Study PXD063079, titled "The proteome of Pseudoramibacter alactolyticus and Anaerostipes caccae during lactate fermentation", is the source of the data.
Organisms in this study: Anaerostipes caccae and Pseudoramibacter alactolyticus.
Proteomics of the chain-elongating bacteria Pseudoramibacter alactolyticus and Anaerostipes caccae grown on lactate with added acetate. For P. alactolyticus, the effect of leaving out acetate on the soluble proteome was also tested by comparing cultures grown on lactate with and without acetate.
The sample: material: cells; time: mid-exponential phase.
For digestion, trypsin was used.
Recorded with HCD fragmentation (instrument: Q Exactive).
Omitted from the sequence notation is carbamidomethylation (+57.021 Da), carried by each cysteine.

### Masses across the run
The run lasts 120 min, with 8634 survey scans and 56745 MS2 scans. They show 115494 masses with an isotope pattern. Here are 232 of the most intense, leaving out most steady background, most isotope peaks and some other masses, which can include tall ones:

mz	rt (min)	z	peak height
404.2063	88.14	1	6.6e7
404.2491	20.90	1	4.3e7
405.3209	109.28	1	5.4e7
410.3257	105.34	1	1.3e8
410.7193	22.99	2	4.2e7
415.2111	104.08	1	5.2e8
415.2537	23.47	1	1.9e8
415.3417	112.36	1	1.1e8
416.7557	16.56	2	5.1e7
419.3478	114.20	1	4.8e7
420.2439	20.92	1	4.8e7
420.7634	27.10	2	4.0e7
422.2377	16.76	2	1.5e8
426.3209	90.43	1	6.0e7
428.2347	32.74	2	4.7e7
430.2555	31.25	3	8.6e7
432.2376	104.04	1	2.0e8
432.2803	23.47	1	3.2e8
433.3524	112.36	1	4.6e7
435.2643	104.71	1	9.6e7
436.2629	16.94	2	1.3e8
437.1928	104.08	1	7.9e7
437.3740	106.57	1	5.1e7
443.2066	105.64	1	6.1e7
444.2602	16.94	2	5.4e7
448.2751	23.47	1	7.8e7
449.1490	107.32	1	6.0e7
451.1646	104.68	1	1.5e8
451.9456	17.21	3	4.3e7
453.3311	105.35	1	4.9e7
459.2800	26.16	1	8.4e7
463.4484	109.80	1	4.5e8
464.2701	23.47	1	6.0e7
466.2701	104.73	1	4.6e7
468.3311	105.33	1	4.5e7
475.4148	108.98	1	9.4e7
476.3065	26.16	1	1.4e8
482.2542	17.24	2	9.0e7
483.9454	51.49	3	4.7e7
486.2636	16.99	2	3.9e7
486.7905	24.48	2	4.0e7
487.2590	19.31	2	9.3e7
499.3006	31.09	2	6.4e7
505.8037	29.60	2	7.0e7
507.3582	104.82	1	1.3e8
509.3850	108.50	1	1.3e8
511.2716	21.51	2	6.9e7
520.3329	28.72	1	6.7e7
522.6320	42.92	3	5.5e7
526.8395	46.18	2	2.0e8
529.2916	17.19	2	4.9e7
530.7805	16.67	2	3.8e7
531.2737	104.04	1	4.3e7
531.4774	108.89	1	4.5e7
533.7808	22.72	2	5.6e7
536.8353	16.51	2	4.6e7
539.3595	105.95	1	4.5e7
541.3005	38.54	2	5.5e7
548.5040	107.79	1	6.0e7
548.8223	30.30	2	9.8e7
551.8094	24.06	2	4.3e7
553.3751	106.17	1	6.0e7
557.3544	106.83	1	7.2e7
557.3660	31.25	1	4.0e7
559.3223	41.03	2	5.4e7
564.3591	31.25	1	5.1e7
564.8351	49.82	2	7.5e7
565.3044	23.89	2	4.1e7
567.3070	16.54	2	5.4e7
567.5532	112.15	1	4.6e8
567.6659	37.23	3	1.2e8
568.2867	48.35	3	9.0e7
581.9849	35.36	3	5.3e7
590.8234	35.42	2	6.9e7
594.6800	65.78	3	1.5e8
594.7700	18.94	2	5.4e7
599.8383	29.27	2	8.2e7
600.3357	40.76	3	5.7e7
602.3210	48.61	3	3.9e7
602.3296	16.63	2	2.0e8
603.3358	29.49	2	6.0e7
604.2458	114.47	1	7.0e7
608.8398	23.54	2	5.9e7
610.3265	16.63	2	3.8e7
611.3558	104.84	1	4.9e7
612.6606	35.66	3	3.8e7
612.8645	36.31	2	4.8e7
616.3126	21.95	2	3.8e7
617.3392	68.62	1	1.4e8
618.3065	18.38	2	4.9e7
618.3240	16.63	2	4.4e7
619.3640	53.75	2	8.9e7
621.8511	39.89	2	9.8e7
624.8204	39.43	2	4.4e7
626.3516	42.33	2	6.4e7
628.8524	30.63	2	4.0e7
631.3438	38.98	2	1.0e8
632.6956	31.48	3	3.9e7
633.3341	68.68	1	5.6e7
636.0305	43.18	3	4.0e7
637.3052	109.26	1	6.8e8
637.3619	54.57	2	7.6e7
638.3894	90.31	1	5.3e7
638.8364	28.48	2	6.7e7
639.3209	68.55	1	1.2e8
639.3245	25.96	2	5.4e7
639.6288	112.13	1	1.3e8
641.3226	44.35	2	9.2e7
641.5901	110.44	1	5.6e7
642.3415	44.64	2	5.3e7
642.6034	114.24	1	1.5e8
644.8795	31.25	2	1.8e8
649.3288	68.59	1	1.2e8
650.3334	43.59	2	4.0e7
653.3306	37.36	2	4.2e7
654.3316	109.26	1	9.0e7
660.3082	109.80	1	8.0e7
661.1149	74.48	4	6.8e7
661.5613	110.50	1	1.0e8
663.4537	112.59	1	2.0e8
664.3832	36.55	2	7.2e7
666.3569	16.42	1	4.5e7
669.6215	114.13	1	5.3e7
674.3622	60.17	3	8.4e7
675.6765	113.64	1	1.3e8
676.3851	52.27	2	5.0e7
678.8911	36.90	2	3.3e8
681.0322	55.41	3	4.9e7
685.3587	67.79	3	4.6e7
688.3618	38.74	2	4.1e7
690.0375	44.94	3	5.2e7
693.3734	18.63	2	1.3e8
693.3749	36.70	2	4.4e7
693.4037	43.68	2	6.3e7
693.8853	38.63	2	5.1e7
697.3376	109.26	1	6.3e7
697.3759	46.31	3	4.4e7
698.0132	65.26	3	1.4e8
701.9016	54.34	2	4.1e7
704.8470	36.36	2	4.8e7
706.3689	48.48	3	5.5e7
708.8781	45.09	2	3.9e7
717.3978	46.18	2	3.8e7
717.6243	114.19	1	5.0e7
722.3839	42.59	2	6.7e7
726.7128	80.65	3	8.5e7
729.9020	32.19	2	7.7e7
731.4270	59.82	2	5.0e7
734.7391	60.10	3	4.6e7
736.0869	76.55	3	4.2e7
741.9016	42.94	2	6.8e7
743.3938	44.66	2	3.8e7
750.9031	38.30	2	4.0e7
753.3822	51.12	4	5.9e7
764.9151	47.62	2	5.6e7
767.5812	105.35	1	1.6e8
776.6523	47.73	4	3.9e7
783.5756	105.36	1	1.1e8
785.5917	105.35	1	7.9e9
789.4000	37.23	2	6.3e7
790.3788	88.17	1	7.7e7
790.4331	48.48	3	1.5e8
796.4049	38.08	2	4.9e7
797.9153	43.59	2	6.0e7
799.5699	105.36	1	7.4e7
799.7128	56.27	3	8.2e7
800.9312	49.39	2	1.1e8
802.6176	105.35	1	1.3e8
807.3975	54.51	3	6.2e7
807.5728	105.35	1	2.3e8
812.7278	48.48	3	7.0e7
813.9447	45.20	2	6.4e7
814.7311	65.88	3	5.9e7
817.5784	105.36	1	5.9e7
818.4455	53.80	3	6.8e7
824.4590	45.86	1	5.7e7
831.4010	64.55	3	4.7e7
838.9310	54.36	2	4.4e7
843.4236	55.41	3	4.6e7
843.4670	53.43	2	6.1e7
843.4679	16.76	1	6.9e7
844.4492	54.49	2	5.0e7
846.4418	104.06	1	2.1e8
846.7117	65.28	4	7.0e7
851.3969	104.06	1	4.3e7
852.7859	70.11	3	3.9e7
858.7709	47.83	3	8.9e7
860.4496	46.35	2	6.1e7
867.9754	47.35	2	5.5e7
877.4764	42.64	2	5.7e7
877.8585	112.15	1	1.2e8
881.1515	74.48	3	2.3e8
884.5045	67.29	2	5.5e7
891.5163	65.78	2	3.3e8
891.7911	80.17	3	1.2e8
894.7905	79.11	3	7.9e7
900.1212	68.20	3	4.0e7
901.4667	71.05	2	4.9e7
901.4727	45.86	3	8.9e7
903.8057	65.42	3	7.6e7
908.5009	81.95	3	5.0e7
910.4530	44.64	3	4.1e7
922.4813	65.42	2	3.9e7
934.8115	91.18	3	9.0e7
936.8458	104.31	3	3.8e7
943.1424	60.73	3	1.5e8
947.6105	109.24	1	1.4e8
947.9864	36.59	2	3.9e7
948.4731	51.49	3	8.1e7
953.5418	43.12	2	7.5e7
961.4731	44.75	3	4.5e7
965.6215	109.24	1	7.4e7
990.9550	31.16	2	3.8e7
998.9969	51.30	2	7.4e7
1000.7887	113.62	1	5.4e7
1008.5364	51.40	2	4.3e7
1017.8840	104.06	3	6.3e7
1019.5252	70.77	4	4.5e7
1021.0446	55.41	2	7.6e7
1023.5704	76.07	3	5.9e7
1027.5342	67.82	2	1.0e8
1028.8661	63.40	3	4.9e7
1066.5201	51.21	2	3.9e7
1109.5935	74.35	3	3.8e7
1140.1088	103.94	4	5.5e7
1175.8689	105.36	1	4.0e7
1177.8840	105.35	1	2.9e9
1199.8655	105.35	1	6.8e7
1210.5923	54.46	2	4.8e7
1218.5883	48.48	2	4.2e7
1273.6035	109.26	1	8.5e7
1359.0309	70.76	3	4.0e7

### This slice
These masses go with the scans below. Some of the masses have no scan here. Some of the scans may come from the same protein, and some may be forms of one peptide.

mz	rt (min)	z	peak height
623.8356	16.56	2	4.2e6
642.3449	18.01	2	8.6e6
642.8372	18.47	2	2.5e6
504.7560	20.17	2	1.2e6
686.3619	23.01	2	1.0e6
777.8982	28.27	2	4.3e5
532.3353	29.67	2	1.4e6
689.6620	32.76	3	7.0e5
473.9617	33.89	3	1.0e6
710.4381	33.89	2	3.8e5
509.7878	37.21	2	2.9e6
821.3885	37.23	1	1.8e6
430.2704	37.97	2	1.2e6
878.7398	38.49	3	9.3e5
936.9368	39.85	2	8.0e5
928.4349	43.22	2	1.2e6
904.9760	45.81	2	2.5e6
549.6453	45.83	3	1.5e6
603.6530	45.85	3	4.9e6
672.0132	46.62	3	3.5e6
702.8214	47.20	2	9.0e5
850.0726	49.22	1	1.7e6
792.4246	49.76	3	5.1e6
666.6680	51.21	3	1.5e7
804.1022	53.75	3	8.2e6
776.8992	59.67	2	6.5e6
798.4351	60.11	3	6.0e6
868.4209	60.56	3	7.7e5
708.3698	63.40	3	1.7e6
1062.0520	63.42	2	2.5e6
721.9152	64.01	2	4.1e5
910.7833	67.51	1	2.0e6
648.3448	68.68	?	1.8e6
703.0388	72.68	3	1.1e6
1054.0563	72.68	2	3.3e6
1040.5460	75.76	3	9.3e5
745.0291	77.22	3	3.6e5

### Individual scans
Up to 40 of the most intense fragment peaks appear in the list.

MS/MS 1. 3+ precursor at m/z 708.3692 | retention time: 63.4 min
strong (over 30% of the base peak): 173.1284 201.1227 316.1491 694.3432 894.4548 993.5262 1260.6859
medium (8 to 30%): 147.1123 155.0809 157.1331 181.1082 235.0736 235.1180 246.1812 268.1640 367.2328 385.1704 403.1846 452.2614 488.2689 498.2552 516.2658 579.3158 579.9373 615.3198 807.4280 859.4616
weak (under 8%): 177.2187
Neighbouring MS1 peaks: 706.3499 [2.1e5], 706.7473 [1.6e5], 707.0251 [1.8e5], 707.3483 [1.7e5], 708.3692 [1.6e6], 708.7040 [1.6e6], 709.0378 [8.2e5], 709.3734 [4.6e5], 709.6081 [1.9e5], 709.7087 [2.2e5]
Peak annotations: y1 +K = 147.1123 | y2 +V = 246.1812 | y3 2+ +D = 181.1082 | y5 +FA = 579.3158 | y6 +D = 694.3432 | y7 +L = 807.4280 | y8 +S = 894.4548 | y9 +V = 993.5262 | y12 +PGL = 1260.6859 | b2 +SI = 201.1227 | b4 +SD = 403.1846 | b5 +L = 516.2658 | y9-H2O 2+ = 488.2689 | b4-H2O = 385.1704 | b5-H2O = 498.2552 | a2 = 173.1284 | PG internal = 155.0809 | SM[Oxidation] internal = 235.0736 | PGL internal = 268.1640 | ISD internal = 316.1491 | PGLV internal = 367.2328
Shortlist:
  SISDLISM[Oxidation]PGLVSLDFADVK, probability 99%
Source protein: Cell division protein FtsZ (ftsZ, E6MGC4)

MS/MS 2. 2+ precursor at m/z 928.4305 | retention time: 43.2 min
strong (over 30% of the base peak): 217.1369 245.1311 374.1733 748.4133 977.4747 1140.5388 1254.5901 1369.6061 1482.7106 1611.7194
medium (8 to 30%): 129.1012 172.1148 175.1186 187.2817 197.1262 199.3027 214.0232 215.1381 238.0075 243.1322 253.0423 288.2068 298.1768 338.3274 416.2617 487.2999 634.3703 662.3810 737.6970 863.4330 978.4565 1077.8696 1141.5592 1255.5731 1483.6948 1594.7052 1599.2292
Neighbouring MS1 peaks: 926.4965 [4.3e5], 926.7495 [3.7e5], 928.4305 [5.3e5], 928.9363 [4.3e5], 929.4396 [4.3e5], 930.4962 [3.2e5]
Peak annotations: y1 +R = 175.1186 | y2 +I = 288.2068 | y3 +Q = 416.2617 | y4 +A = 487.2999 | y5 +F = 634.3703 | y6 +N = 748.4133 | y7 +D = 863.4330 | y8 +N = 977.4747 | y9 +Y = 1140.5388 | y10 +N = 1254.5901 | y11 +D = 1369.6061 | y12 +L = 1482.7106 | y13 +E = 1611.7194 | b2 +MI = 245.1311 | b3 +E = 374.1733 | y13-NH3 = 1594.7052 | a2 = 217.1369 | IE-CO internal = 215.1381 | IE internal = 243.1322
Shortlist:
  MIELDNYNDNFAQIR, probability 90%
Source protein: Cell division protein FtsZ (ftsZ, E6MGC4)

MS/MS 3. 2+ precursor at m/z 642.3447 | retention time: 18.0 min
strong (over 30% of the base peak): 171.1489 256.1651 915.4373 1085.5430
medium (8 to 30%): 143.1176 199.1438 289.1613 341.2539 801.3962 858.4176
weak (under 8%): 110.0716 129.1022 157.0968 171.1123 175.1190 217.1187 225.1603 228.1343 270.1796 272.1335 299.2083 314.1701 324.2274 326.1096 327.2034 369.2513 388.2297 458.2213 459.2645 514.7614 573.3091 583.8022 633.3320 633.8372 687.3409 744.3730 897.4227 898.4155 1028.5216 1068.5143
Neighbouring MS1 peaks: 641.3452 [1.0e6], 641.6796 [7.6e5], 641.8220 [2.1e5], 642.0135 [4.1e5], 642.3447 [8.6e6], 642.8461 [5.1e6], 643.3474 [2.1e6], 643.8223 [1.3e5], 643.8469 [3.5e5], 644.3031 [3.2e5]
Peak annotations: y1 +R = 175.1190 | y2 +N = 289.1613 | y3 +V = 388.2297 | y4 +A = 459.2645 | y5 +N = 573.3091 | y7 +GN = 744.3730 | y8 +G = 801.3962 | y9 +G = 858.4176 | y10 +G = 915.4373 | y10 2+ = 458.2213 | y11 +I = 1028.5216 | y11 2+ = 514.7614 | y12 +G = 1085.5430 | b2 +VV = 199.1438 | b3 +G = 256.1651 | b4 +I = 369.2513 | y2-NH3 = 272.1335 | y10-NH3 = 898.4155 | y12-NH3 = 1068.5143 | a2 = 171.1489 | a4 = 341.2539 | prec-H2O 2+ = 633.3320 | VG-CO internal = 129.1022 | GI-CO internal = 143.1176 | VG internal = 157.0968 | GI internal = 171.1123 | GIG internal = 228.1343 | VGI internal = 270.1796 | VGIG internal = 327.2034 | prec-H2O 2+ 13C = 633.8372
Shortlist:
  VVGIGGGGNNAVNR, probability 99%
Source protein: Cell division protein FtsZ (ftsZ, E6MGC4)

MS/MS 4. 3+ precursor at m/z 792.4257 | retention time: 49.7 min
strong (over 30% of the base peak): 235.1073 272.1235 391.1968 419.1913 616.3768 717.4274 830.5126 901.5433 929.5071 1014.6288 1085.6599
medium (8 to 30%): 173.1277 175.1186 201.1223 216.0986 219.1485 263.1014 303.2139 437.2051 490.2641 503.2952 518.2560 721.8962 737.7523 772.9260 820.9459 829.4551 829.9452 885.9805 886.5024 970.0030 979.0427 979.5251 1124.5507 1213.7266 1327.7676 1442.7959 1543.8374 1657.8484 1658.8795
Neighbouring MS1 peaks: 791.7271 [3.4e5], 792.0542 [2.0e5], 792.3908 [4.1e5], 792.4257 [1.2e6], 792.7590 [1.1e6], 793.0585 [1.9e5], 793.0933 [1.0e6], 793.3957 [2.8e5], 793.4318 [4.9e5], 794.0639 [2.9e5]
Peak annotations: y1 +R = 175.1186 | y2 +K = 303.2139 | y4 +AE = 503.2952 | y5 +L = 616.3768 | y6 +T = 717.4274 | y7 +L = 830.5126 | y8 +A = 901.5433 | y9 +L = 1014.6288 | y10 +A = 1085.6599 | y11 +Q = 1213.7266 | y12 +N = 1327.7676 | y13 +D = 1442.7959 | y13 2+ = 721.8962 | y14 +T = 1543.8374 | y15 2+ +N = 829.4551 | y16 2+ +I = 885.9805 | y17 2+ +S = 929.5071 | y18 2+ +V = 979.0427 | b3 +GVD = 272.1235 | b4 +F = 419.1913 | b5 +V = 518.2560 | y15-NH3 2+ = 820.9459 | a4 = 391.1968 | a5 = 490.2641 | SI-CO internal = 173.1277 | SI internal = 201.1223 | NT internal = 216.0986 | DF-CO internal = 235.1073 | DF internal = 263.1014
Shortlist:
  GVDFVSINTDNQALALTLAEKR, probability 99%
Source protein: Cell division protein FtsZ (ftsZ, E6MGC4)

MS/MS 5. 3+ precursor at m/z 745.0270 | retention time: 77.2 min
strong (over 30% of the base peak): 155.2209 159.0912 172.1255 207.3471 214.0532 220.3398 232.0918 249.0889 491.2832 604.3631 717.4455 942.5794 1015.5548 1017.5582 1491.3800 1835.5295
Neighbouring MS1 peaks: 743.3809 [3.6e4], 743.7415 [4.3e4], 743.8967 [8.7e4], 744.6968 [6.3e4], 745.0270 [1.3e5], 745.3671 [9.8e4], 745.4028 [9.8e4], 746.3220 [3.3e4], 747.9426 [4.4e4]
Peak annotations: y4 = 491.2832 | y5 +L = 604.3631 | y6 +I = 717.4455 | y8 +NW = 1017.5582 | b2 +TM[Oxidation] = 249.0889 | W immonium = 159.0912
Shortlist:
  TM[Oxidation]FEFEDWLNWILTDKK isolated at M+1, probability 90%
Source protein: Putative ribulokinase (HMP0721_1691, E6MHY6)

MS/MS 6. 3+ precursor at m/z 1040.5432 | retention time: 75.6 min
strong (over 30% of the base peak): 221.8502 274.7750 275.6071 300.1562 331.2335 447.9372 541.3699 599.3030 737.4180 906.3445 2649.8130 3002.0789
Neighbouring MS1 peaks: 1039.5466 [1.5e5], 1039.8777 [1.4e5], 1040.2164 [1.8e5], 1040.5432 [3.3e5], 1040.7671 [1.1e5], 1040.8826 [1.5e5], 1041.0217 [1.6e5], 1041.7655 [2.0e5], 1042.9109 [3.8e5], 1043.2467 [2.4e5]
Peak annotations: y3 +IAK = 331.2335 | y5 +PI = 541.3699 | b3 +DAI = 300.1562 | b6 +AEV = 599.3030
Shortlist:
  DAIAEVIQGTDLLFVTAGM[Oxidation]GGGTGSGAAPIIAK isolated at M+2, probability 55%
Source protein: Cell division protein FtsZ (ftsZ, E6MGC4), if the peptide is right

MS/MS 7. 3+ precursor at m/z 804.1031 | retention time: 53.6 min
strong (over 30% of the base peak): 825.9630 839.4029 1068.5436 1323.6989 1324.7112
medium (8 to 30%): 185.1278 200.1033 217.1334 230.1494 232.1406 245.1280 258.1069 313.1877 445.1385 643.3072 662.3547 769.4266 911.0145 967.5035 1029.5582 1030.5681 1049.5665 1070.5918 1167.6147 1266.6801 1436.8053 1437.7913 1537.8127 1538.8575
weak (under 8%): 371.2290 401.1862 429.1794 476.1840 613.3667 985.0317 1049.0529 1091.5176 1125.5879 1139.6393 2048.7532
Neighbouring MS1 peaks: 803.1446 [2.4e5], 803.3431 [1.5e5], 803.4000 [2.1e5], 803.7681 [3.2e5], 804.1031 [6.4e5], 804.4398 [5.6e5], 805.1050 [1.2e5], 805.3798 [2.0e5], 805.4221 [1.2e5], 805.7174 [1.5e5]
Peak annotations: y2 +GR = 232.1406 | y7 = 839.4029 | y8 +K = 967.5035 | y9 +T = 1068.5436 | y10 +V = 1167.6147 | y11 +V = 1266.6801 | y12 +G = 1323.6989 | y12 2+ = 662.3547 | y14 2+ +TI = 769.4266 | y15 2+ +L = 825.9630 | y17 2+ +GI = 911.0145 | y19 2+ +EM[Oxidation] = 1049.0529 | b2 +IA = 185.1278 | b3 +Q = 313.1877 | b11-H2O = 1125.5879 | b13-NH3 = 1324.7112 | AQ internal = 200.1033 | PF-CO internal = 217.1334 | TK internal = 230.1494 | PF internal = 245.1280 | QE internal = 258.1069 | TIGV internal = 371.2290
Shortlist:
  IAQEM[Oxidation]GILTIGVVTKPFSFEGR isolated at M+1, probability 99%
Source protein: Cell division protein FtsZ (ftsZ, E6MGC4)

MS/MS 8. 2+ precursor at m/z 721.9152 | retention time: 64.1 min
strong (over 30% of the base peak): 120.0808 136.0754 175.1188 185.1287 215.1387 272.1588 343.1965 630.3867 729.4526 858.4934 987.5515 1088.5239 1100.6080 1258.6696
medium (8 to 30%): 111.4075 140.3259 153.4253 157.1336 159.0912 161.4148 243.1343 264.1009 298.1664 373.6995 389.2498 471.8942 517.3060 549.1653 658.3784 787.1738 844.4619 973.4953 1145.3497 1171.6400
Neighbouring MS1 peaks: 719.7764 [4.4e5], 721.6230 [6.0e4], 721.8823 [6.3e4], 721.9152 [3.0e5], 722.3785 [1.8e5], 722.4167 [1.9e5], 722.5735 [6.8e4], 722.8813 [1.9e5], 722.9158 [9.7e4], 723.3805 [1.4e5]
Peak annotations: y1 +R = 175.1188 | y3 +TL = 389.2498 | y4 +Q = 517.3060 | y5 +L = 630.3867 | y6 +V = 729.4526 | y7 +E = 858.4934 | y8 +E = 987.5515 | b2 +LA = 185.1287 | b3 +S = 272.1588 | b4 +A = 343.1965 | a2 = 157.1336 | TL internal = 215.1387 | LE internal = 243.1343
Shortlist:
  LASALEEVLQTLR, probability 99%
Source protein: Putative ATP:cob(I)alamin adenosyltransferase (HMP0721_1627, E6MI94)

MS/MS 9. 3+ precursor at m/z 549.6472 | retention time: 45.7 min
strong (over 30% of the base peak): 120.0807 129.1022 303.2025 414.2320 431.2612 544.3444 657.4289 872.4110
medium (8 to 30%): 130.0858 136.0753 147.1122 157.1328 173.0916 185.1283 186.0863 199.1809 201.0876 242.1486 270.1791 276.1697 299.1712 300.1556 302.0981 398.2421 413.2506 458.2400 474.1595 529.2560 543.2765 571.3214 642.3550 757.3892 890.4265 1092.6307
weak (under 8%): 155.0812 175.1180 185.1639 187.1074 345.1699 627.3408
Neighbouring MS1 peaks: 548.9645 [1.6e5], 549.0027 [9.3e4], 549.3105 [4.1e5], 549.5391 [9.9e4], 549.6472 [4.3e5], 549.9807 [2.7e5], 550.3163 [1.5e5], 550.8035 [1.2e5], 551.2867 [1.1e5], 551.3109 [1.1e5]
Peak annotations: y1 +K = 147.1122 | y3 +GV = 303.2025 | y4 +Q = 431.2612 | y5 +L = 544.3444 | y6 +L = 657.4289 | b2 +EA = 201.0876 | b8 = 890.4265 | y1-H2O = 129.1022 | y1-NH3 = 130.0858 | y4-H2O = 413.2506 | y4-NH3 = 414.2320 | b4-H2O = 458.2400 | b5-H2O = 571.3214 | b6-H2O = 642.3550 | b7-H2O = 757.3892 | b8-H2O = 872.4110 | b10-NH3 2+ = 543.2765 | a2 = 173.0916 | LA-CO internal = 157.1328 | LA internal = 185.1283 | QG internal = 186.0863 | LQ internal = 242.1486 | FK internal = 276.1697 | LQG internal = 299.1712 | LAD internal = 300.1556 | ADD internal = 302.0981 | LQGV internal = 398.2421 | F immonium = 120.0807
Shortlist:
  EAFKLADDVLLQGVK isolated at M+1, probability 99%
Source protein: Cell division protein FtsZ (ftsZ, E6MGC4)

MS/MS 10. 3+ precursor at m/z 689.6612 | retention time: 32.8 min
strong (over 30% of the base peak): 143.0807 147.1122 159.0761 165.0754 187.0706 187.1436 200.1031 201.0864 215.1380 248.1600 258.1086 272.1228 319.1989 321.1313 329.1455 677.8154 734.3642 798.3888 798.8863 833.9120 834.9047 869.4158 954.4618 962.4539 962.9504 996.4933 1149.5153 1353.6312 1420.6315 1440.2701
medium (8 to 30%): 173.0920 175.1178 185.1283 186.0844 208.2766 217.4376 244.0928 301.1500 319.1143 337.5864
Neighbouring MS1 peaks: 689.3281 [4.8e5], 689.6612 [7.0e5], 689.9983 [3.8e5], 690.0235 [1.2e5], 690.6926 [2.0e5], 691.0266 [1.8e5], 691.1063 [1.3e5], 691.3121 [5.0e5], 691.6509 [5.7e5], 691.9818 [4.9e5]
Peak annotations: y1 +K = 147.1122 | y2 +T = 248.1600 | y3 +A = 319.1989 | y8 = 996.4933 | y11 +DEI = 1353.6312 | y13 2+ +EI = 798.3888 | y14 2+ +A = 833.9120 | y15 2+ +A = 869.4158 | y17 2+ +GE = 962.4539 | b2 +AA = 143.0807 | b3 +G = 200.1031 | b4 +E = 329.1455 | a4 = 301.1500 | AGE internal = 258.1086 | EAA internal = 272.1228 | y13 2+ 13C = 798.8863 | y17 2+ 13C = 962.9504
Shortlist:
  AAGEAAEIDEIRDQYDATK isolated at M+1, probability 99%
Source protein: Putative ribulokinase (HMP0721_1691, E6MHY6)

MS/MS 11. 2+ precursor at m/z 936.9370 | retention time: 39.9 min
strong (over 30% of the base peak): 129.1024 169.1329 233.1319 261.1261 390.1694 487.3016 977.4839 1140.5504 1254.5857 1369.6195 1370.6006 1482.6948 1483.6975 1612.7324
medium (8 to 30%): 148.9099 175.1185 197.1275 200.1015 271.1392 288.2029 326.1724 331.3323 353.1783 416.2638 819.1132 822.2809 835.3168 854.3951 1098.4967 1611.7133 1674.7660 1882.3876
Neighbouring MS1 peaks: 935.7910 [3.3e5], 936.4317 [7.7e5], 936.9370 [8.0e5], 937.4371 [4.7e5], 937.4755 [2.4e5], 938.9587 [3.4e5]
Peak annotations: y1 +R = 175.1185 | y2 +I = 288.2029 | y3 +Q = 416.2638 | y4 +A = 487.3016 | y8 = 977.4839 | y9 +Y = 1140.5504 | y10 +N = 1254.5857 | y11 +D = 1369.6195 | y12 +L = 1482.6948 | y13 +E = 1611.7133 | b2 +M[Oxidation]I = 261.1261 | b3 +E = 390.1694 | y14-NH3 2+ = 854.3951 | b2-CH4SO = 197.1275 | b3-CH4SO = 326.1724 | a2 = 233.1319 | AQ internal = 200.1015 | y12 13C = 1483.6975
Shortlist:
  M[Oxidation]IELDNYNDNFAQIR isolated at M+1, probability 99%
Source protein: Cell division protein FtsZ (ftsZ, E6MGC4)

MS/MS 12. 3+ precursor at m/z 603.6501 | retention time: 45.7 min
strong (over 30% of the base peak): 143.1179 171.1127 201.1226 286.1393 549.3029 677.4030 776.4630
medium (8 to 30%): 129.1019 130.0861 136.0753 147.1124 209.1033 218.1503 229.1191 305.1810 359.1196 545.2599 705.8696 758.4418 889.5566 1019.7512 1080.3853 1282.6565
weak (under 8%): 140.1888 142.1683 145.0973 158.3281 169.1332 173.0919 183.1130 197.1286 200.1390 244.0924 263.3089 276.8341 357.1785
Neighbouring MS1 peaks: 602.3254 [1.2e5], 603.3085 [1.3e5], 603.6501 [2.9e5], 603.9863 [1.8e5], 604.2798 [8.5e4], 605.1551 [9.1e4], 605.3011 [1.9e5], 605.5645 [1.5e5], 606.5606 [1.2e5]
Peak annotations: y1 +K = 147.1124 | y2 +A = 218.1503 | y3 +S = 305.1810 | y5 +PF = 549.3029 | y6 +K = 677.4030 | y7 +V = 776.4630 | y8 +L = 889.5566 | y11 +DDY = 1282.6565 | y13 2+ +GA = 705.8696 | b2 +GL = 171.1127 | b3 +D = 286.1393 | y1-H2O = 129.1019 | y1-NH3 = 130.0861 | y2-H2O = 200.1390 | y2-NH3 = 201.1226 | a2 = 143.1179 | LD internal = 229.1191 | GAD internal = 244.0924 | DLGA internal = 357.1785 | GADD internal = 359.1196 | Y immonium = 136.0753
Shortlist:
  GLDLGADDYLVKPFSAK, probability 99%
Source protein: Stage 0 sporulation protein A homolog (HMP0721_0554, E6MEX1)

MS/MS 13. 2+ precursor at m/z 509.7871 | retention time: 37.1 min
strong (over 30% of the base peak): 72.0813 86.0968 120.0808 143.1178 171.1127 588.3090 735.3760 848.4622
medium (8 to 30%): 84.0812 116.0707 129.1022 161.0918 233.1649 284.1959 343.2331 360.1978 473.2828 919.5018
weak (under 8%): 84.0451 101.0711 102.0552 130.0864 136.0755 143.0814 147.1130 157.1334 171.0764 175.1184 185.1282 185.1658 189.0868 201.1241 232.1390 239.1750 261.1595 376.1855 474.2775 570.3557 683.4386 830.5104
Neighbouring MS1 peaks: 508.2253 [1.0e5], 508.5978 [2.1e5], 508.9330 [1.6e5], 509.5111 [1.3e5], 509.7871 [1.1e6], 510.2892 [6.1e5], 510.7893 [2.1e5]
Peak annotations: y1 +R = 175.1184 | y2 +G = 232.1390 | y3 +Q = 360.1978 | y4 +L = 473.2828 | y5 +D = 588.3090 | y6 +F = 735.3760 | y7 +L = 848.4622 | y8 +A = 919.5018 | b2 +VA = 171.1127 | b3 +L = 284.1959 | a2 = 143.1178 | AL-CO internal = 157.1334 | AL internal = 185.1282 | LF-CO internal = 233.1649 | LF internal = 261.1595 | LFD internal = 376.1855 | V immonium = 72.0813 | Q-NH3 immonium = 84.0451 | L/I immonium = 86.0968 | Q immonium = 101.0711 | F immonium = 120.0808
Shortlist:
  VALFDLQGR, probability 99%
Source protein: Putative ribulokinase (HMP0721_1691, E6MHY6)

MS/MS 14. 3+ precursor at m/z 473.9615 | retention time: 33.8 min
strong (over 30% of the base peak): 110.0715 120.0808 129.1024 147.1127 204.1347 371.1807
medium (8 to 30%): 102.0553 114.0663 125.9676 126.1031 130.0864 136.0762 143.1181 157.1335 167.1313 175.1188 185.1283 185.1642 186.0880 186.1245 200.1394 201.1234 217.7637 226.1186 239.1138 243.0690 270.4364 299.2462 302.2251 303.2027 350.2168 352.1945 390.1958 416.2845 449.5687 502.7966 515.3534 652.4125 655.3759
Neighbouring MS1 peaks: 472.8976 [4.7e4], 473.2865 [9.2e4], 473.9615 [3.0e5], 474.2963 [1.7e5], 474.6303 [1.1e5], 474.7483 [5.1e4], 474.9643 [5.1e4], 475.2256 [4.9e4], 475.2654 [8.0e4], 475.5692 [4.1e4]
Peak annotations: y1 +K = 147.1127 | y2 +G = 204.1347 | y3 +V = 303.2027 | y4 +I = 416.2845 | y5 +V = 515.3534 | y6 +H = 652.4125 | b6 = 655.3759 | b9 2+ +IHV = 502.7966 | y1-H2O = 129.1024 | y1-NH3 = 130.0864 | y2-H2O = 186.1245 | a2 = 201.1234 | AN internal = 186.0880 | KA internal = 200.1394 | IHV internal = 350.2168 | H immonium = 110.0715
Shortlist:
  LDKANIIHVIVGK, probability 99%
Source protein: Large ribosomal subunit protein uL1 (rplA, E6MHT0)

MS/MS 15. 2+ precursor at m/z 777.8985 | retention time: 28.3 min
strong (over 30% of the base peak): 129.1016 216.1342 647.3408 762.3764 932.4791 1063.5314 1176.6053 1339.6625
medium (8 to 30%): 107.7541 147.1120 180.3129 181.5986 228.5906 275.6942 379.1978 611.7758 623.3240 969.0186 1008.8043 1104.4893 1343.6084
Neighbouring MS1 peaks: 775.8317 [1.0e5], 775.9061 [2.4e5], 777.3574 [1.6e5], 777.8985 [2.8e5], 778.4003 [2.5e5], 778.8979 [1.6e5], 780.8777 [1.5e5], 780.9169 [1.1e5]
Peak annotations: y7 = 647.3408 | y8 +D = 762.3764 | y10 +GI = 932.4791 | y11 +M = 1063.5314 | y12 +L = 1176.6053 | y13 +Y = 1339.6625 | b2 +SK = 216.1342 | b3 +Y = 379.1978 | b5 +LM = 623.3240
Shortlist:
  SKYLMGIDAGTGSVR, probability 90%
Source protein: Putative ribulokinase (HMP0721_1691, E6MHY6)

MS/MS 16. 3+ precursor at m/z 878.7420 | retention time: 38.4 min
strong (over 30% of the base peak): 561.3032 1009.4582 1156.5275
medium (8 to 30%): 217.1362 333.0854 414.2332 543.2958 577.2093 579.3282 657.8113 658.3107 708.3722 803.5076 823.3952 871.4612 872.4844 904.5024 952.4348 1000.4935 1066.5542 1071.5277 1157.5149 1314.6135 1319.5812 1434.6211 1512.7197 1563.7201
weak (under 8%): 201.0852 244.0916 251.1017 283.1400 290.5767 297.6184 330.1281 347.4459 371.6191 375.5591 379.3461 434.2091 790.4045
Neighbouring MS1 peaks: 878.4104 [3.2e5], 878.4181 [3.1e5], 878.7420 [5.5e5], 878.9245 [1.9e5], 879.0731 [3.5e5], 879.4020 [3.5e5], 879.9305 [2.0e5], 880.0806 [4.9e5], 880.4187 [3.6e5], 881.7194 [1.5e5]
Peak annotations: y4 = 579.3282 | y5 +E = 708.3722 | y6 +D = 823.3952 | y7 +E = 952.4348 | y8 +G = 1009.4582 | y9 +F = 1156.5275 | y10 +Y = 1319.5812 | y11 +D = 1434.6211 | b4 = 414.2332 | b8 = 871.4612 | b9 +E = 1000.4935 | b10 +A = 1071.5277 | b13 +GAD = 1314.6135 | b13 2+ = 657.8113 | b3-H2O = 283.1400 | b21-NH3 2+ = 1157.5149 | EA internal = 201.0852 | GAD internal = 244.0916 | EAE internal = 330.1281 | b13 2+ 13C = 658.3107
Shortlist:
  GDKLKEAEEAGADYFGEDEYIQR isolated at M+1, probability 99%
Source protein: Large ribosomal subunit protein uL1 (rplA, E6MHT0)

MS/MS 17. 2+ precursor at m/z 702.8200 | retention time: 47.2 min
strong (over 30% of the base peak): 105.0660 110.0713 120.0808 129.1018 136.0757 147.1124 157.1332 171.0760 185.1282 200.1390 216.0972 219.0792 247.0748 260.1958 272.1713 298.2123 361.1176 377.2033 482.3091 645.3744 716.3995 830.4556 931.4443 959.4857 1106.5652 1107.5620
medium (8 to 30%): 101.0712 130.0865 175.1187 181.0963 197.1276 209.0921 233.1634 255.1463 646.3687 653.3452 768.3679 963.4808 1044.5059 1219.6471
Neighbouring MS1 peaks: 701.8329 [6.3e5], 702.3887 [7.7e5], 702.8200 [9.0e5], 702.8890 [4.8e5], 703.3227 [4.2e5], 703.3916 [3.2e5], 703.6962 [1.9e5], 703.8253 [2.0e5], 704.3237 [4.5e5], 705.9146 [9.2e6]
Peak annotations: y1 +K = 147.1124 | y3 +TE = 377.2033 | y5 +YI = 653.3452 | y6 +D = 768.3679 | y7 +Y = 931.4443 | y8 +I = 1044.5059 | b2 +DM = 247.0748 | b3 +N = 361.1176 | y1-H2O = 129.1018 | y1-NH3 = 130.0865 | a2 = 219.0792 | Y immonium = 136.0757
Shortlist:
  DMNIYDYITEK, probability 99%
Source protein: Putative ribulokinase (HMP0721_1691, E6MHY6)
Apparently also in the isolation window: LALFENAYPIPR (2+), giving y1 = 175.1187 | b2 = 185.1282 | y2 = 272.1713 | b3 = 298.2123 | y4 = 482.3091 | y5 = 645.3744 | y7 = 830.4556 | y9 = 1106.5652 | y10 = 1219.6471

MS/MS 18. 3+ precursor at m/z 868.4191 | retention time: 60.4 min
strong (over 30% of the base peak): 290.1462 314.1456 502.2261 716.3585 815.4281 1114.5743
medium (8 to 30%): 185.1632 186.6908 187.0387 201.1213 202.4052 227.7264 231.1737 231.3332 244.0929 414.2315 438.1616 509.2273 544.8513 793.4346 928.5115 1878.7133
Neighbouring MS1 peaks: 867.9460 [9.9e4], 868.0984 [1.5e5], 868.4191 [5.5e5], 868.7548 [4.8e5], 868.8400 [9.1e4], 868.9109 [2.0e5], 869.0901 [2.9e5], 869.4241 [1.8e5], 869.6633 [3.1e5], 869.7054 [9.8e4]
Peak annotations: y2 +DR = 290.1462 | y4 +PN[Deamidated] = 502.2261 | y6 +TI = 716.3585 | y7 +V = 815.4281 | y8 +L = 928.5115 | y10 +DA = 1114.5743 | b3 +NAQ = 314.1456 | QD internal = 244.0929
Shortlist:
  NAQIACDFLQDNVDALVTIPN[Deamidated]DR, probability 90%
Source protein: Cell division protein FtsZ (ftsZ, E6MGC4)

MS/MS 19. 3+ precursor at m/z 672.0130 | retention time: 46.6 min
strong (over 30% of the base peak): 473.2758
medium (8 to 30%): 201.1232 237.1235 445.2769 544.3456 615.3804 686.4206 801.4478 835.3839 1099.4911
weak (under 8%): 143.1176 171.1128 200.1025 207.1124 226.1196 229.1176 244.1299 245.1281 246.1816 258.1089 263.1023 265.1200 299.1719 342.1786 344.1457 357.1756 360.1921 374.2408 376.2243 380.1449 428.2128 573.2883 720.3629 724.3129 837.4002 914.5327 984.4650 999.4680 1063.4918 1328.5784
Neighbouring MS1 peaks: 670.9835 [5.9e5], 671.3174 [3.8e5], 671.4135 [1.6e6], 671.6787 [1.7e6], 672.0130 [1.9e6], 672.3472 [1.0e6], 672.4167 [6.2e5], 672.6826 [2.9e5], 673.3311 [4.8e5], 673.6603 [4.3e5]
Peak annotations: y2 +VK = 246.1816 | y3 +Q = 374.2408 | y4 +A = 445.2769 | y5 +V = 544.3456 | y6 +A = 615.3804 | y7 +A = 686.4206 | y8 +D = 801.4478 | y9 +L = 914.5327 | b2 +TY = 265.1200 | b3 +D = 380.1449 | b6 +KSE = 724.3129 | b7 +L = 837.4002 | b8 +F = 984.4650 | b9 +D = 1099.4911 | a2 = 237.1235 | AV-CO internal = 143.1176 | AV internal = 171.1128 | AQ internal = 200.1025 | DL-CO internal = 201.1232 | DL internal = 229.1176 | DK internal = 244.1299 | DAA internal = 258.1089 | FD internal = 263.1023 | VAQ internal = 299.1719 | DLD internal = 344.1457 | DAAV internal = 357.1756
Shortlist:
  TYDKSELFDLDAAVAQVK isolated at M+1, probability 99%
Source protein: Large ribosomal subunit protein uL1 (rplA, E6MHT0)

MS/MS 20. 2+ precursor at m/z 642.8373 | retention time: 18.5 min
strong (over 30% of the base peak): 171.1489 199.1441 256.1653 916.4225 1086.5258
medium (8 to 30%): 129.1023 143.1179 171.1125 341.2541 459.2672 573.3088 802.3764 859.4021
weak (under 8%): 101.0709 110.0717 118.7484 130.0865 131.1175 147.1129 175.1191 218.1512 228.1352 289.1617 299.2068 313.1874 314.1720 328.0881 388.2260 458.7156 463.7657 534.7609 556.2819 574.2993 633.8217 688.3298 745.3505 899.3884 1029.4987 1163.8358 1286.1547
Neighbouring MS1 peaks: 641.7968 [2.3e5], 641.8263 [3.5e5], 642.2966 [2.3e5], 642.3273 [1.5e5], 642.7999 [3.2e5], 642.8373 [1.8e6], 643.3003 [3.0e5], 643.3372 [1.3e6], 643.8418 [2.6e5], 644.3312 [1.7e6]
Against scan 3, the neutral mass is about 0.99 Da heavier. Shared peaks include scan 3's b2, b3, y1, y2, y3, y4 and y5. Shifted by that mass, divided by the ion's charge: scan 3's y7 to 745.3505, y8 to 802.3764, y9 to 859.4021, y10 to 916.4225, y10 2+ to 458.7156.
Peak annotations: y1 +R = 175.1191 | y2 +N = 289.1617 | y3 +V = 388.2260 | y4 +A = 459.2672 | y5 +N = 573.3088 | y6 +N[Deamidated] = 688.3298 | y7 +G = 745.3505 | y8 +G = 802.3764 | y9 +G = 859.4021 | y10 +G = 916.4225 | y10 2+ = 458.7156 | y11 +I = 1029.4987 | y12 +G = 1086.5258 | b2 +VV = 199.1441 | b3 +G = 256.1653 | y5-NH3 = 556.2819 | y10-NH3 = 899.3884 | a2 = 171.1489 | GI-CO internal = 143.1179 | GI internal = 171.1125 | GIG internal = 228.1352
Shortlist:
  VVGIGGGGN[Deamidated]NAVNR, probability 85%
  VVGIGGGGNN[Deamidated]AVNR, probability 15%
The site of the modification is ambiguous.
Source protein: Cell division protein FtsZ (ftsZ, E6MGC4)

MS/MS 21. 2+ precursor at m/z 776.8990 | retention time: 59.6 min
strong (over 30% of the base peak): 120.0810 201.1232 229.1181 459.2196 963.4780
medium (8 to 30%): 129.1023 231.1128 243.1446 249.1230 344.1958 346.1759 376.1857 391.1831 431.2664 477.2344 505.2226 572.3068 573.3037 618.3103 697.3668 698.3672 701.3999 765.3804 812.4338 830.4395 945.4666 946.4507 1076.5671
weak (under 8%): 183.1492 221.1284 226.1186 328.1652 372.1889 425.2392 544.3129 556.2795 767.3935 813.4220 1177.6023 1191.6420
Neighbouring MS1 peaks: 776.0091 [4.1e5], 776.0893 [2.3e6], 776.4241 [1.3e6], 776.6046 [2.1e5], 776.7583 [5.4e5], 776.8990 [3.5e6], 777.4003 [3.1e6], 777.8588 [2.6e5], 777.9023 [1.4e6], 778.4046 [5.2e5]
Peak annotations: y3 +KED = 391.1831 | y4 +N = 505.2226 | y5 +L = 618.3103 | y6 +F = 765.3804 | y8 +PT = 963.4780 | y9 +I = 1076.5671 | y10 +T = 1177.6023 | b2 +DL = 229.1181 | b3 +F = 376.1857 | b4 +T = 477.2344 | y8-H2O = 945.4666 | y8-NH3 = 946.4507 | b4-H2O = 459.2196 | b5-H2O = 572.3068 | a2 = 201.1232 | FT-CO internal = 221.1284 | FT-H2O internal = 231.1128 | NK internal = 243.1446 | FT internal = 249.1230 | PTF-H2O internal = 328.1652 | PTF internal = 346.1759 | NKE internal = 372.1889 | PTFLN internal = 573.3037 | PTFLNK internal = 701.3999 | F immonium = 120.0810
Shortlist:
  DLFTIPTFLNKED, probability 99%
Source protein: Cell division protein FtsZ (ftsZ, E6MGC4)

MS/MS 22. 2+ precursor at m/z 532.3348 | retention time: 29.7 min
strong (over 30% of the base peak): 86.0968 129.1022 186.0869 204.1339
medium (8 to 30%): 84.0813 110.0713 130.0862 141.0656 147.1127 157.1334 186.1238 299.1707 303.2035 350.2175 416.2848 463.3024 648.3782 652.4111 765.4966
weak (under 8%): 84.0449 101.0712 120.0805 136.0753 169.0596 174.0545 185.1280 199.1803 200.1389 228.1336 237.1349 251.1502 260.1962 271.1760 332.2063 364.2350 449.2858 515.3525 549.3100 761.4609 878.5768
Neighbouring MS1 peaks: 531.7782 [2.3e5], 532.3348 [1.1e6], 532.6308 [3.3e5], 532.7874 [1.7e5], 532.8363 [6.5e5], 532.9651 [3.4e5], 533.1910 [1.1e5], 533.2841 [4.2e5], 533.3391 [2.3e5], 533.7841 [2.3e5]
Compared with scan 14, the neutral mass is about 356.21 Da lighter. Recurring here: scan 14's y1, y2, y3, y4, y5 and y6. Moved by the same mass: scan 14's b6 to 299.1707 (b3 here).
Peak annotations: y1 +K = 147.1127 | y2 +G = 204.1339 | y3 +V = 303.2035 | y4 +I = 416.2848 | y5 +V = 515.3525 | y6 +H = 652.4111 | y7 +I = 765.4966 | y8 +I = 878.5768 | b2 +AN = 186.0869 | b3 +I = 299.1707 | b5 +IH = 549.3100 | b6 +V = 648.3782 | b7 +I = 761.4609 | y1-H2O = 129.1022 | y1-NH3 = 130.0862 | y2-H2O = 186.1238 | b2-NH3 = 169.0596 | a3 = 271.1760 | NI-CO internal = 200.1389 | NI internal = 228.1336 | HV internal = 237.1349 | IH internal = 251.1502 | IHV internal = 350.2175 | IIH internal = 364.2350 | HVIV internal = 449.2858 | IIHV internal = 463.3024 | K-NH3 immonium = 84.0813 | L/I immonium = 86.0968 | H immonium = 110.0713
Shortlist:
  ANIIHVIVGK, probability 99%
Source protein: Large ribosomal subunit protein uL1 (rplA, E6MHT0)

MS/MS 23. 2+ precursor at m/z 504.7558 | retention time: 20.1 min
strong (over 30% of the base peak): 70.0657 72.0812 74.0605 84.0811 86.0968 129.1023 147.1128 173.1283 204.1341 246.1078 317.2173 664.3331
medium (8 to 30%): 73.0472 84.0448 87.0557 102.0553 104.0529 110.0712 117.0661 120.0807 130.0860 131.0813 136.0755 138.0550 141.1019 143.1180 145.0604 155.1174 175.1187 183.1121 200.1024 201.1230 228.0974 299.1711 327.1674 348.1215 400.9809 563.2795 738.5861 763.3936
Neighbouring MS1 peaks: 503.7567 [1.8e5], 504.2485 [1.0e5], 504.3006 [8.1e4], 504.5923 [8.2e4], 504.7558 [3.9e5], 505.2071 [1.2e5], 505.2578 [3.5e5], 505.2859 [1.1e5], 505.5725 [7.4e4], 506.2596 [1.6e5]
Peak annotations: y1 +K = 147.1128 | y2 +G = 204.1341 | y3 +I = 317.2173 | y5 +MD = 563.2795 | y6 +T = 664.3331 | y7 +V = 763.3936 | b2 +SG = 145.0604 | b3 +T = 246.1078 | y1-H2O = 129.1023 | y1-NH3 = 130.0860 | b3-H2O = 228.0974 | b4-H2O = 327.1674 | a2 = 117.0661 | TV-CO internal = 173.1283 | TV-H2O internal = 183.1121 | TV internal = 201.1230 | TMD internal = 348.1215 | V immonium = 72.0812 | T immonium = 74.0605 | K-NH3 immonium = 84.0811 | L/I immonium = 86.0968 | M immonium = 104.0529
Shortlist:
  SGTVTMDIGK, probability 99%
Source protein: Large ribosomal subunit protein uL1 (rplA, E6MHT0)

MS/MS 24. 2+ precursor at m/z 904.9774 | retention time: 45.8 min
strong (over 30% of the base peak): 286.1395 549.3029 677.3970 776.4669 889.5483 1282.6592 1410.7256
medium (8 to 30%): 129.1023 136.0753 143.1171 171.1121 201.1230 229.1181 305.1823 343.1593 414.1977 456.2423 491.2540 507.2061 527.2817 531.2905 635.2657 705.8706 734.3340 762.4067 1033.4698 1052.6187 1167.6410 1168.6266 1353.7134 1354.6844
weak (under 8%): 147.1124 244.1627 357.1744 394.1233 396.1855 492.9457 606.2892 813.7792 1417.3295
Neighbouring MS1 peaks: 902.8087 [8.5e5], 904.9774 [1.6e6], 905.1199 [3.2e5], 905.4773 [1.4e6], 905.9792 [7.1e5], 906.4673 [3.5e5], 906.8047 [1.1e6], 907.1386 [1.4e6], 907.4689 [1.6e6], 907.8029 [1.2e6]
Same neutral mass as scan 12, in a different charge state and at about the same time. Shared peaks include that scan's y1, y3, y5, y6, y7, y8, y11 and y13 2+.
Peak annotations: y1 +K = 147.1124 | y3 +SA = 305.1823 | y5 +PF = 549.3029 | y6 +K = 677.3970 | y7 +V = 776.4669 | y8 +L = 889.5483 | y9 +Y = 1052.6187 | y10 +D = 1167.6410 | y11 +D = 1282.6592 | y12 +A = 1353.7134 | y13 +G = 1410.7256 | y13 2+ = 705.8706 | y14 2+ +L = 762.4067 | b2 +GL = 171.1121 | b3 +D = 286.1395 | b5 +LG = 456.2423 | b6 +A = 527.2817 | y1-H2O = 129.1023 | y2-NH3 = 201.1230 | y5-H2O = 531.2905 | a2 = 143.1171 | LD internal = 229.1181 | DLGA internal = 357.1744 | DDY internal = 394.1233 | DDYL internal = 507.2061 | Y immonium = 136.0753
Shortlist:
  GLDLGADDYLVKPFSAK, probability 99%
Source protein: Stage 0 sporulation protein A homolog (HMP0721_0554, E6MEX1)

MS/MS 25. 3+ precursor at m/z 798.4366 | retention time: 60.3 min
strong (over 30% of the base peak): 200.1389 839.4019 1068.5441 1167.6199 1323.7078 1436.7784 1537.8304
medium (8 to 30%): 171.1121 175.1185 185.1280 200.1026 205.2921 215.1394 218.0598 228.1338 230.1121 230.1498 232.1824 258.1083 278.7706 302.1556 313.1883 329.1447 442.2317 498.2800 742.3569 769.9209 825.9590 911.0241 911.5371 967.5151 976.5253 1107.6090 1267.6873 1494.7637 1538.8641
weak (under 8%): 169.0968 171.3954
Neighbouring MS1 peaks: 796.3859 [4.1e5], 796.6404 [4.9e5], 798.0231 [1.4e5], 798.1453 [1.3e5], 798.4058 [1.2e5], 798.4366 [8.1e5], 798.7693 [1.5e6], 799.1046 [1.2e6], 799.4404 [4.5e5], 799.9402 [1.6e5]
Peak annotations: y1 +R = 175.1185 | y6 = 742.3569 | y7 +P = 839.4019 | y8 +K = 967.5151 | y9 +T = 1068.5441 | y10 +V = 1167.6199 | y12 +GV = 1323.7078 | y13 +I = 1436.7784 | y14 +T = 1537.8304 | y15 2+ +L = 825.9590 | y17 2+ +GI = 911.0241 | y18 2+ +M = 976.5253 | b2 +IA = 185.1280 | b3 +Q = 313.1883 | b4 +E = 442.2317 | GI internal = 171.1121 | AQ internal = 200.1026 | LT internal = 215.1394 | QE-CO internal = 230.1121 | TK internal = 230.1498 | QE internal = 258.1083 | AQE internal = 329.1447
Shortlist:
  IAQEMGILTIGVVTKPFSFEGR, probability 99%
Source protein: Cell division protein FtsZ (ftsZ, E6MGC4)

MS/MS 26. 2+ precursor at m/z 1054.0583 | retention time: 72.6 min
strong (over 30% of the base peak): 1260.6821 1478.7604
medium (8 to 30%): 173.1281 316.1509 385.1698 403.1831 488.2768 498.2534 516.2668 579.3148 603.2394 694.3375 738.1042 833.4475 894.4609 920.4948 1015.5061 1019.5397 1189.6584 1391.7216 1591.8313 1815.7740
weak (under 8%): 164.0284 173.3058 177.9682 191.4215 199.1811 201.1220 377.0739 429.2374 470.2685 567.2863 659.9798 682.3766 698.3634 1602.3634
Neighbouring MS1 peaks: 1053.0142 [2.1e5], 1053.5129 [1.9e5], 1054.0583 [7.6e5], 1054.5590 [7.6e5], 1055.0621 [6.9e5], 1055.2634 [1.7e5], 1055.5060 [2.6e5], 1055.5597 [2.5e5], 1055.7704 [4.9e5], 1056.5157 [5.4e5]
Against scan 1, this peptide measures about 15.98 Da lighter. Recurring here: that scan's b2, b4, b5, y5, y6, y8 and y12.
Peak annotations: y5 = 579.3148 | y6 +D = 694.3375 | y8 +SL = 894.4609 | y12 = 1260.6821 | y13 +M = 1391.7216 | y14 +S = 1478.7604 | y15 +I = 1591.8313 | b2 +SI = 201.1220 | b4 +SD = 403.1831 | b5 +L = 516.2668 | b4-H2O = 385.1698 | b5-H2O = 498.2534 | b7-H2O = 698.3634 | a2 = 173.1281 | ISD internal = 316.1509 | ISDL internal = 429.2374
Shortlist:
  SISDLISMPGLVSLDFADVK, probability 90%
Source protein: Cell division protein FtsZ (ftsZ, E6MGC4)

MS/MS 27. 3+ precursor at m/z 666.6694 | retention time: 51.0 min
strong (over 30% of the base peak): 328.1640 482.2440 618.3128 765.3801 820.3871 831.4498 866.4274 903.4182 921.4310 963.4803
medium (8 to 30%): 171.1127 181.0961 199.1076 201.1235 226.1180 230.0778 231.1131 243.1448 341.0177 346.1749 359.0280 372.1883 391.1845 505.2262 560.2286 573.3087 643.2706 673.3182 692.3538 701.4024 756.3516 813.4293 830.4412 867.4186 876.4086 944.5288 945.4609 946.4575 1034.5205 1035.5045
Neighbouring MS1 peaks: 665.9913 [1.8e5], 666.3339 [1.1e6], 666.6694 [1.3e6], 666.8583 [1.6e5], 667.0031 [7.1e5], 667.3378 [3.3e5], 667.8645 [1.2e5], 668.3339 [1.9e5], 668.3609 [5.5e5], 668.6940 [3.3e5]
Peak annotations: y3 +KED = 391.1845 | y4 +N = 505.2262 | y5 +L = 618.3128 | y6 +F = 765.3801 | y7 +T = 866.4274 | y8 +P = 963.4803 | y8 2+ = 482.2440 | b2 +ND = 230.0778 | b5 +SKD = 560.2286 | b6 +L = 673.3182 | b7 +F = 820.3871 | b8 +T = 921.4310 | b9 +I = 1034.5205 | y8-H2O = 945.4609 | y8-NH3 = 946.4575 | b8-H2O = 903.4182 | PT-CO internal = 171.1127 | PT-H2O internal = 181.0961 | PT internal = 199.1076 | NK internal = 243.1448 | PTF-H2O internal = 328.1640 | PTF internal = 346.1749 | NKE internal = 372.1883 | PTFLN internal = 573.3087 | PTFLNK internal = 701.4024
Shortlist:
  NDSKDLFTIPTFLNKED isolated at M+1, probability 99%
Source protein: Cell division protein FtsZ (ftsZ, E6MGC4)

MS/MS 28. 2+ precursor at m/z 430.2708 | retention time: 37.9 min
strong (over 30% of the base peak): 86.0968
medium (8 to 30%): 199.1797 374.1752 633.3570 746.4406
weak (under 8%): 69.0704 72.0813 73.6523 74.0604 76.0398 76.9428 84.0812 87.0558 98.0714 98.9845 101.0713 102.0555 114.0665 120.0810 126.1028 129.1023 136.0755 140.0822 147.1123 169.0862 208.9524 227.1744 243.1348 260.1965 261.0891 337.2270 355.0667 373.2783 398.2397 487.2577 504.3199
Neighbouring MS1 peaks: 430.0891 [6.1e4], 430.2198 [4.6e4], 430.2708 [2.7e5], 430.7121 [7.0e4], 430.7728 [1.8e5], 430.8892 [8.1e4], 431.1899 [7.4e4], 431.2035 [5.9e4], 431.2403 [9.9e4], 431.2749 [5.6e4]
Peak annotations: y1 +K = 147.1123 | y2 +I = 260.1965 | y3 +L = 373.2783 | y4 +M = 504.3199 | y5 +E = 633.3570 | y6 +L = 746.4406 | b2 +IL = 227.1744 | b4 +EM = 487.2577 | y1-H2O = 129.1023 | a2 = 199.1797 | LE internal = 243.1348 | EM internal = 261.0891 | LEM internal = 374.1752 | K-NH3 immonium = 84.0812 | L/I immonium = 86.0968 | E immonium = 102.0555
Shortlist:
  ILEMLIK, probability 99%
Source protein: Stage 0 sporulation protein A homolog (HMP0721_0554, E6MEX1)

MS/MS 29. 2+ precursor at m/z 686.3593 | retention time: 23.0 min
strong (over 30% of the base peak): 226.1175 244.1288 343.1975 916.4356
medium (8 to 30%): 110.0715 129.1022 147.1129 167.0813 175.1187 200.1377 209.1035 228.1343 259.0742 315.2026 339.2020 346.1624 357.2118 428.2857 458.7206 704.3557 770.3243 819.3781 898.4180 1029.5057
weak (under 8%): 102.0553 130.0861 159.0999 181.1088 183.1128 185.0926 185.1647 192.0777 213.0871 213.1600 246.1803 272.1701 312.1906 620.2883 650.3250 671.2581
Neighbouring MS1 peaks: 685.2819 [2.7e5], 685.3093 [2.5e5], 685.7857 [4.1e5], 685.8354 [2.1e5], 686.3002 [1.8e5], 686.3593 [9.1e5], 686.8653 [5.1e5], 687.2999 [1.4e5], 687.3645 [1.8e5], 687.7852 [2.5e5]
Peak annotations: y1 +K = 147.1129 | y2 +V = 246.1803 | y7 = 704.3557 | y8 +N[Deamidated] = 819.3781 | y9 +P = 916.4356 | y9 2+ = 458.7206 | b3 +GSV = 244.1288 | b4 +V = 343.1975 | y1-H2O = 129.1022 | y1-NH3 = 130.0861 | y3-H2O = 357.2118 | y9-H2O = 898.4180 | b3-H2O = 226.1175 | a4 = 315.2026 | PN[Deamidated]-CO internal = 185.0926 | VL-CO internal = 185.1647 | PN[Deamidated] internal = 213.0871 | VL internal = 213.1600 | E immonium = 102.0553
Shortlist:
  GSVVLPN[Deamidated]GTGNEVK, probability 98%
Source protein: Large ribosomal subunit protein uL1 (rplA, E6MHT0)

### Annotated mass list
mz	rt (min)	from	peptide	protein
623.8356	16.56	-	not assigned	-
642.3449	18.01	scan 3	VVGIGGGGNNAVNR	ftsZ
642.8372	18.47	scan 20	VVGIGGGGN[Deamidated]NAVNR (site uncertain)	ftsZ
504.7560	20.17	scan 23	SGTVTMDIGK	rplA
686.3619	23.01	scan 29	GSVVLPN[Deamidated]GTGNEVK	rplA
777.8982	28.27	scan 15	SKYLMGIDAGTGSVR	Putative ribulokinase (E6MHY6)
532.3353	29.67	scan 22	ANIIHVIVGK	rplA
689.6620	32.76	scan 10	AAGEAAEIDEIRDQYDATK isolated at M+1	Putative ribulokinase (E6MHY6)
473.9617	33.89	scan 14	LDKANIIHVIVGK	rplA
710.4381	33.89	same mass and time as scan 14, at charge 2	LDKANIIHVIVGK	rplA
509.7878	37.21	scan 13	VALFDLQGR	Putative ribulokinase (E6MHY6)
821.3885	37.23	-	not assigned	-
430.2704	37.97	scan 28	ILEMLIK	Stage 0 sporulation protein A homolog (E6MEX1)
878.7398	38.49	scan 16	GDKLKEAEEAGADYFGEDEYIQR isolated at M+1	rplA
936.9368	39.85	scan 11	M[Oxidation]IELDNYNDNFAQIR isolated at M+1	ftsZ
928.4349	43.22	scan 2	MIELDNYNDNFAQIR	ftsZ
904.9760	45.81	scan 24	GLDLGADDYLVKPFSAK	Stage 0 sporulation protein A homolog (E6MEX1)
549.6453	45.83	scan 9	EAFKLADDVLLQGVK isolated at M+1	ftsZ
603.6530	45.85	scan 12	GLDLGADDYLVKPFSAK	Stage 0 sporulation protein A homolog (E6MEX1)
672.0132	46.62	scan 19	TYDKSELFDLDAAVAQVK isolated at M+1	rplA
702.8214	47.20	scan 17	DMNIYDYITEK	Putative ribulokinase (E6MHY6)
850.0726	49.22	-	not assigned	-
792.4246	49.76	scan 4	GVDFVSINTDNQALALTLAEKR	ftsZ
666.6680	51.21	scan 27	NDSKDLFTIPTFLNKED isolated at M+1	ftsZ
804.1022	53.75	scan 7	IAQEM[Oxidation]GILTIGVVTKPFSFEGR isolated at M+1	ftsZ
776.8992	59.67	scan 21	DLFTIPTFLNKED	ftsZ
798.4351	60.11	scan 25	IAQEMGILTIGVVTKPFSFEGR	ftsZ
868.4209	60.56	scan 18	NAQIACDFLQDNVDALVTIPN[Deamidated]DR	ftsZ
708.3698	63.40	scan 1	SISDLISM[Oxidation]PGLVSLDFADVK	ftsZ
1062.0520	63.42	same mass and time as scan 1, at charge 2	SISDLISM[Oxidation]PGLVSLDFADVK	ftsZ
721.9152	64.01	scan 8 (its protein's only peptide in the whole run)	LASALEEVLQTLR	Putative ATP:cob(I)alamin adenosyltransferase (E6MI94) (rests on one peptide)
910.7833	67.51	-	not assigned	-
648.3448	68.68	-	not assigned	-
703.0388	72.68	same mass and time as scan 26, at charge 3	SISDLISMPGLVSLDFADVK	ftsZ
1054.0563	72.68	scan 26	SISDLISMPGLVSLDFADVK	ftsZ
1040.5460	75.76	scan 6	DAIAEVIQGTDLLFVTAGM[Oxidation]GGGTGSGAAPIIAK isolated at M+2 (uncertain)	ftsZ, if the peptide is right
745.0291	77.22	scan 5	TM[Oxidation]FEFEDWLNWILTDKK isolated at M+1	Putative ribulokinase (E6MHY6)

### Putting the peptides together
- Scans 1, 2, 3, 4, 7, 9, 11, 18, 20, 21, 25, 26 and 27: 9 peptides of Cell division protein FtsZ (ftsZ, E6MGC4). These scans cover residues 1-29, 37-58, 120-141, 146-168, 181-215 and 350-366 of its 366 residues. Scan 6 may belong here too.
- Scans 5, 10, 13, 15 and 17: 5 peptides of Putative ribulokinase (HMP0721_1691, E6MHY6). These scans cover residues 2-25, 106-124, 155-171 and 329-339 of its 523 residues.
- Scans 12, 24 and 28: 2 peptides of Stage 0 sporulation protein A homolog (HMP0721_0554, E6MEX1). These scans cover residues 72-88 and 140-146 of its 204 residues.
- Scans 14, 16, 19, 22, 23 and 29: 6 peptides of Large ribosomal subunit protein uL1 (rplA, E6MHT0). These scans cover residues 13-30, 60-73, 80-102, 142-151 and 165-177 of its 229 residues.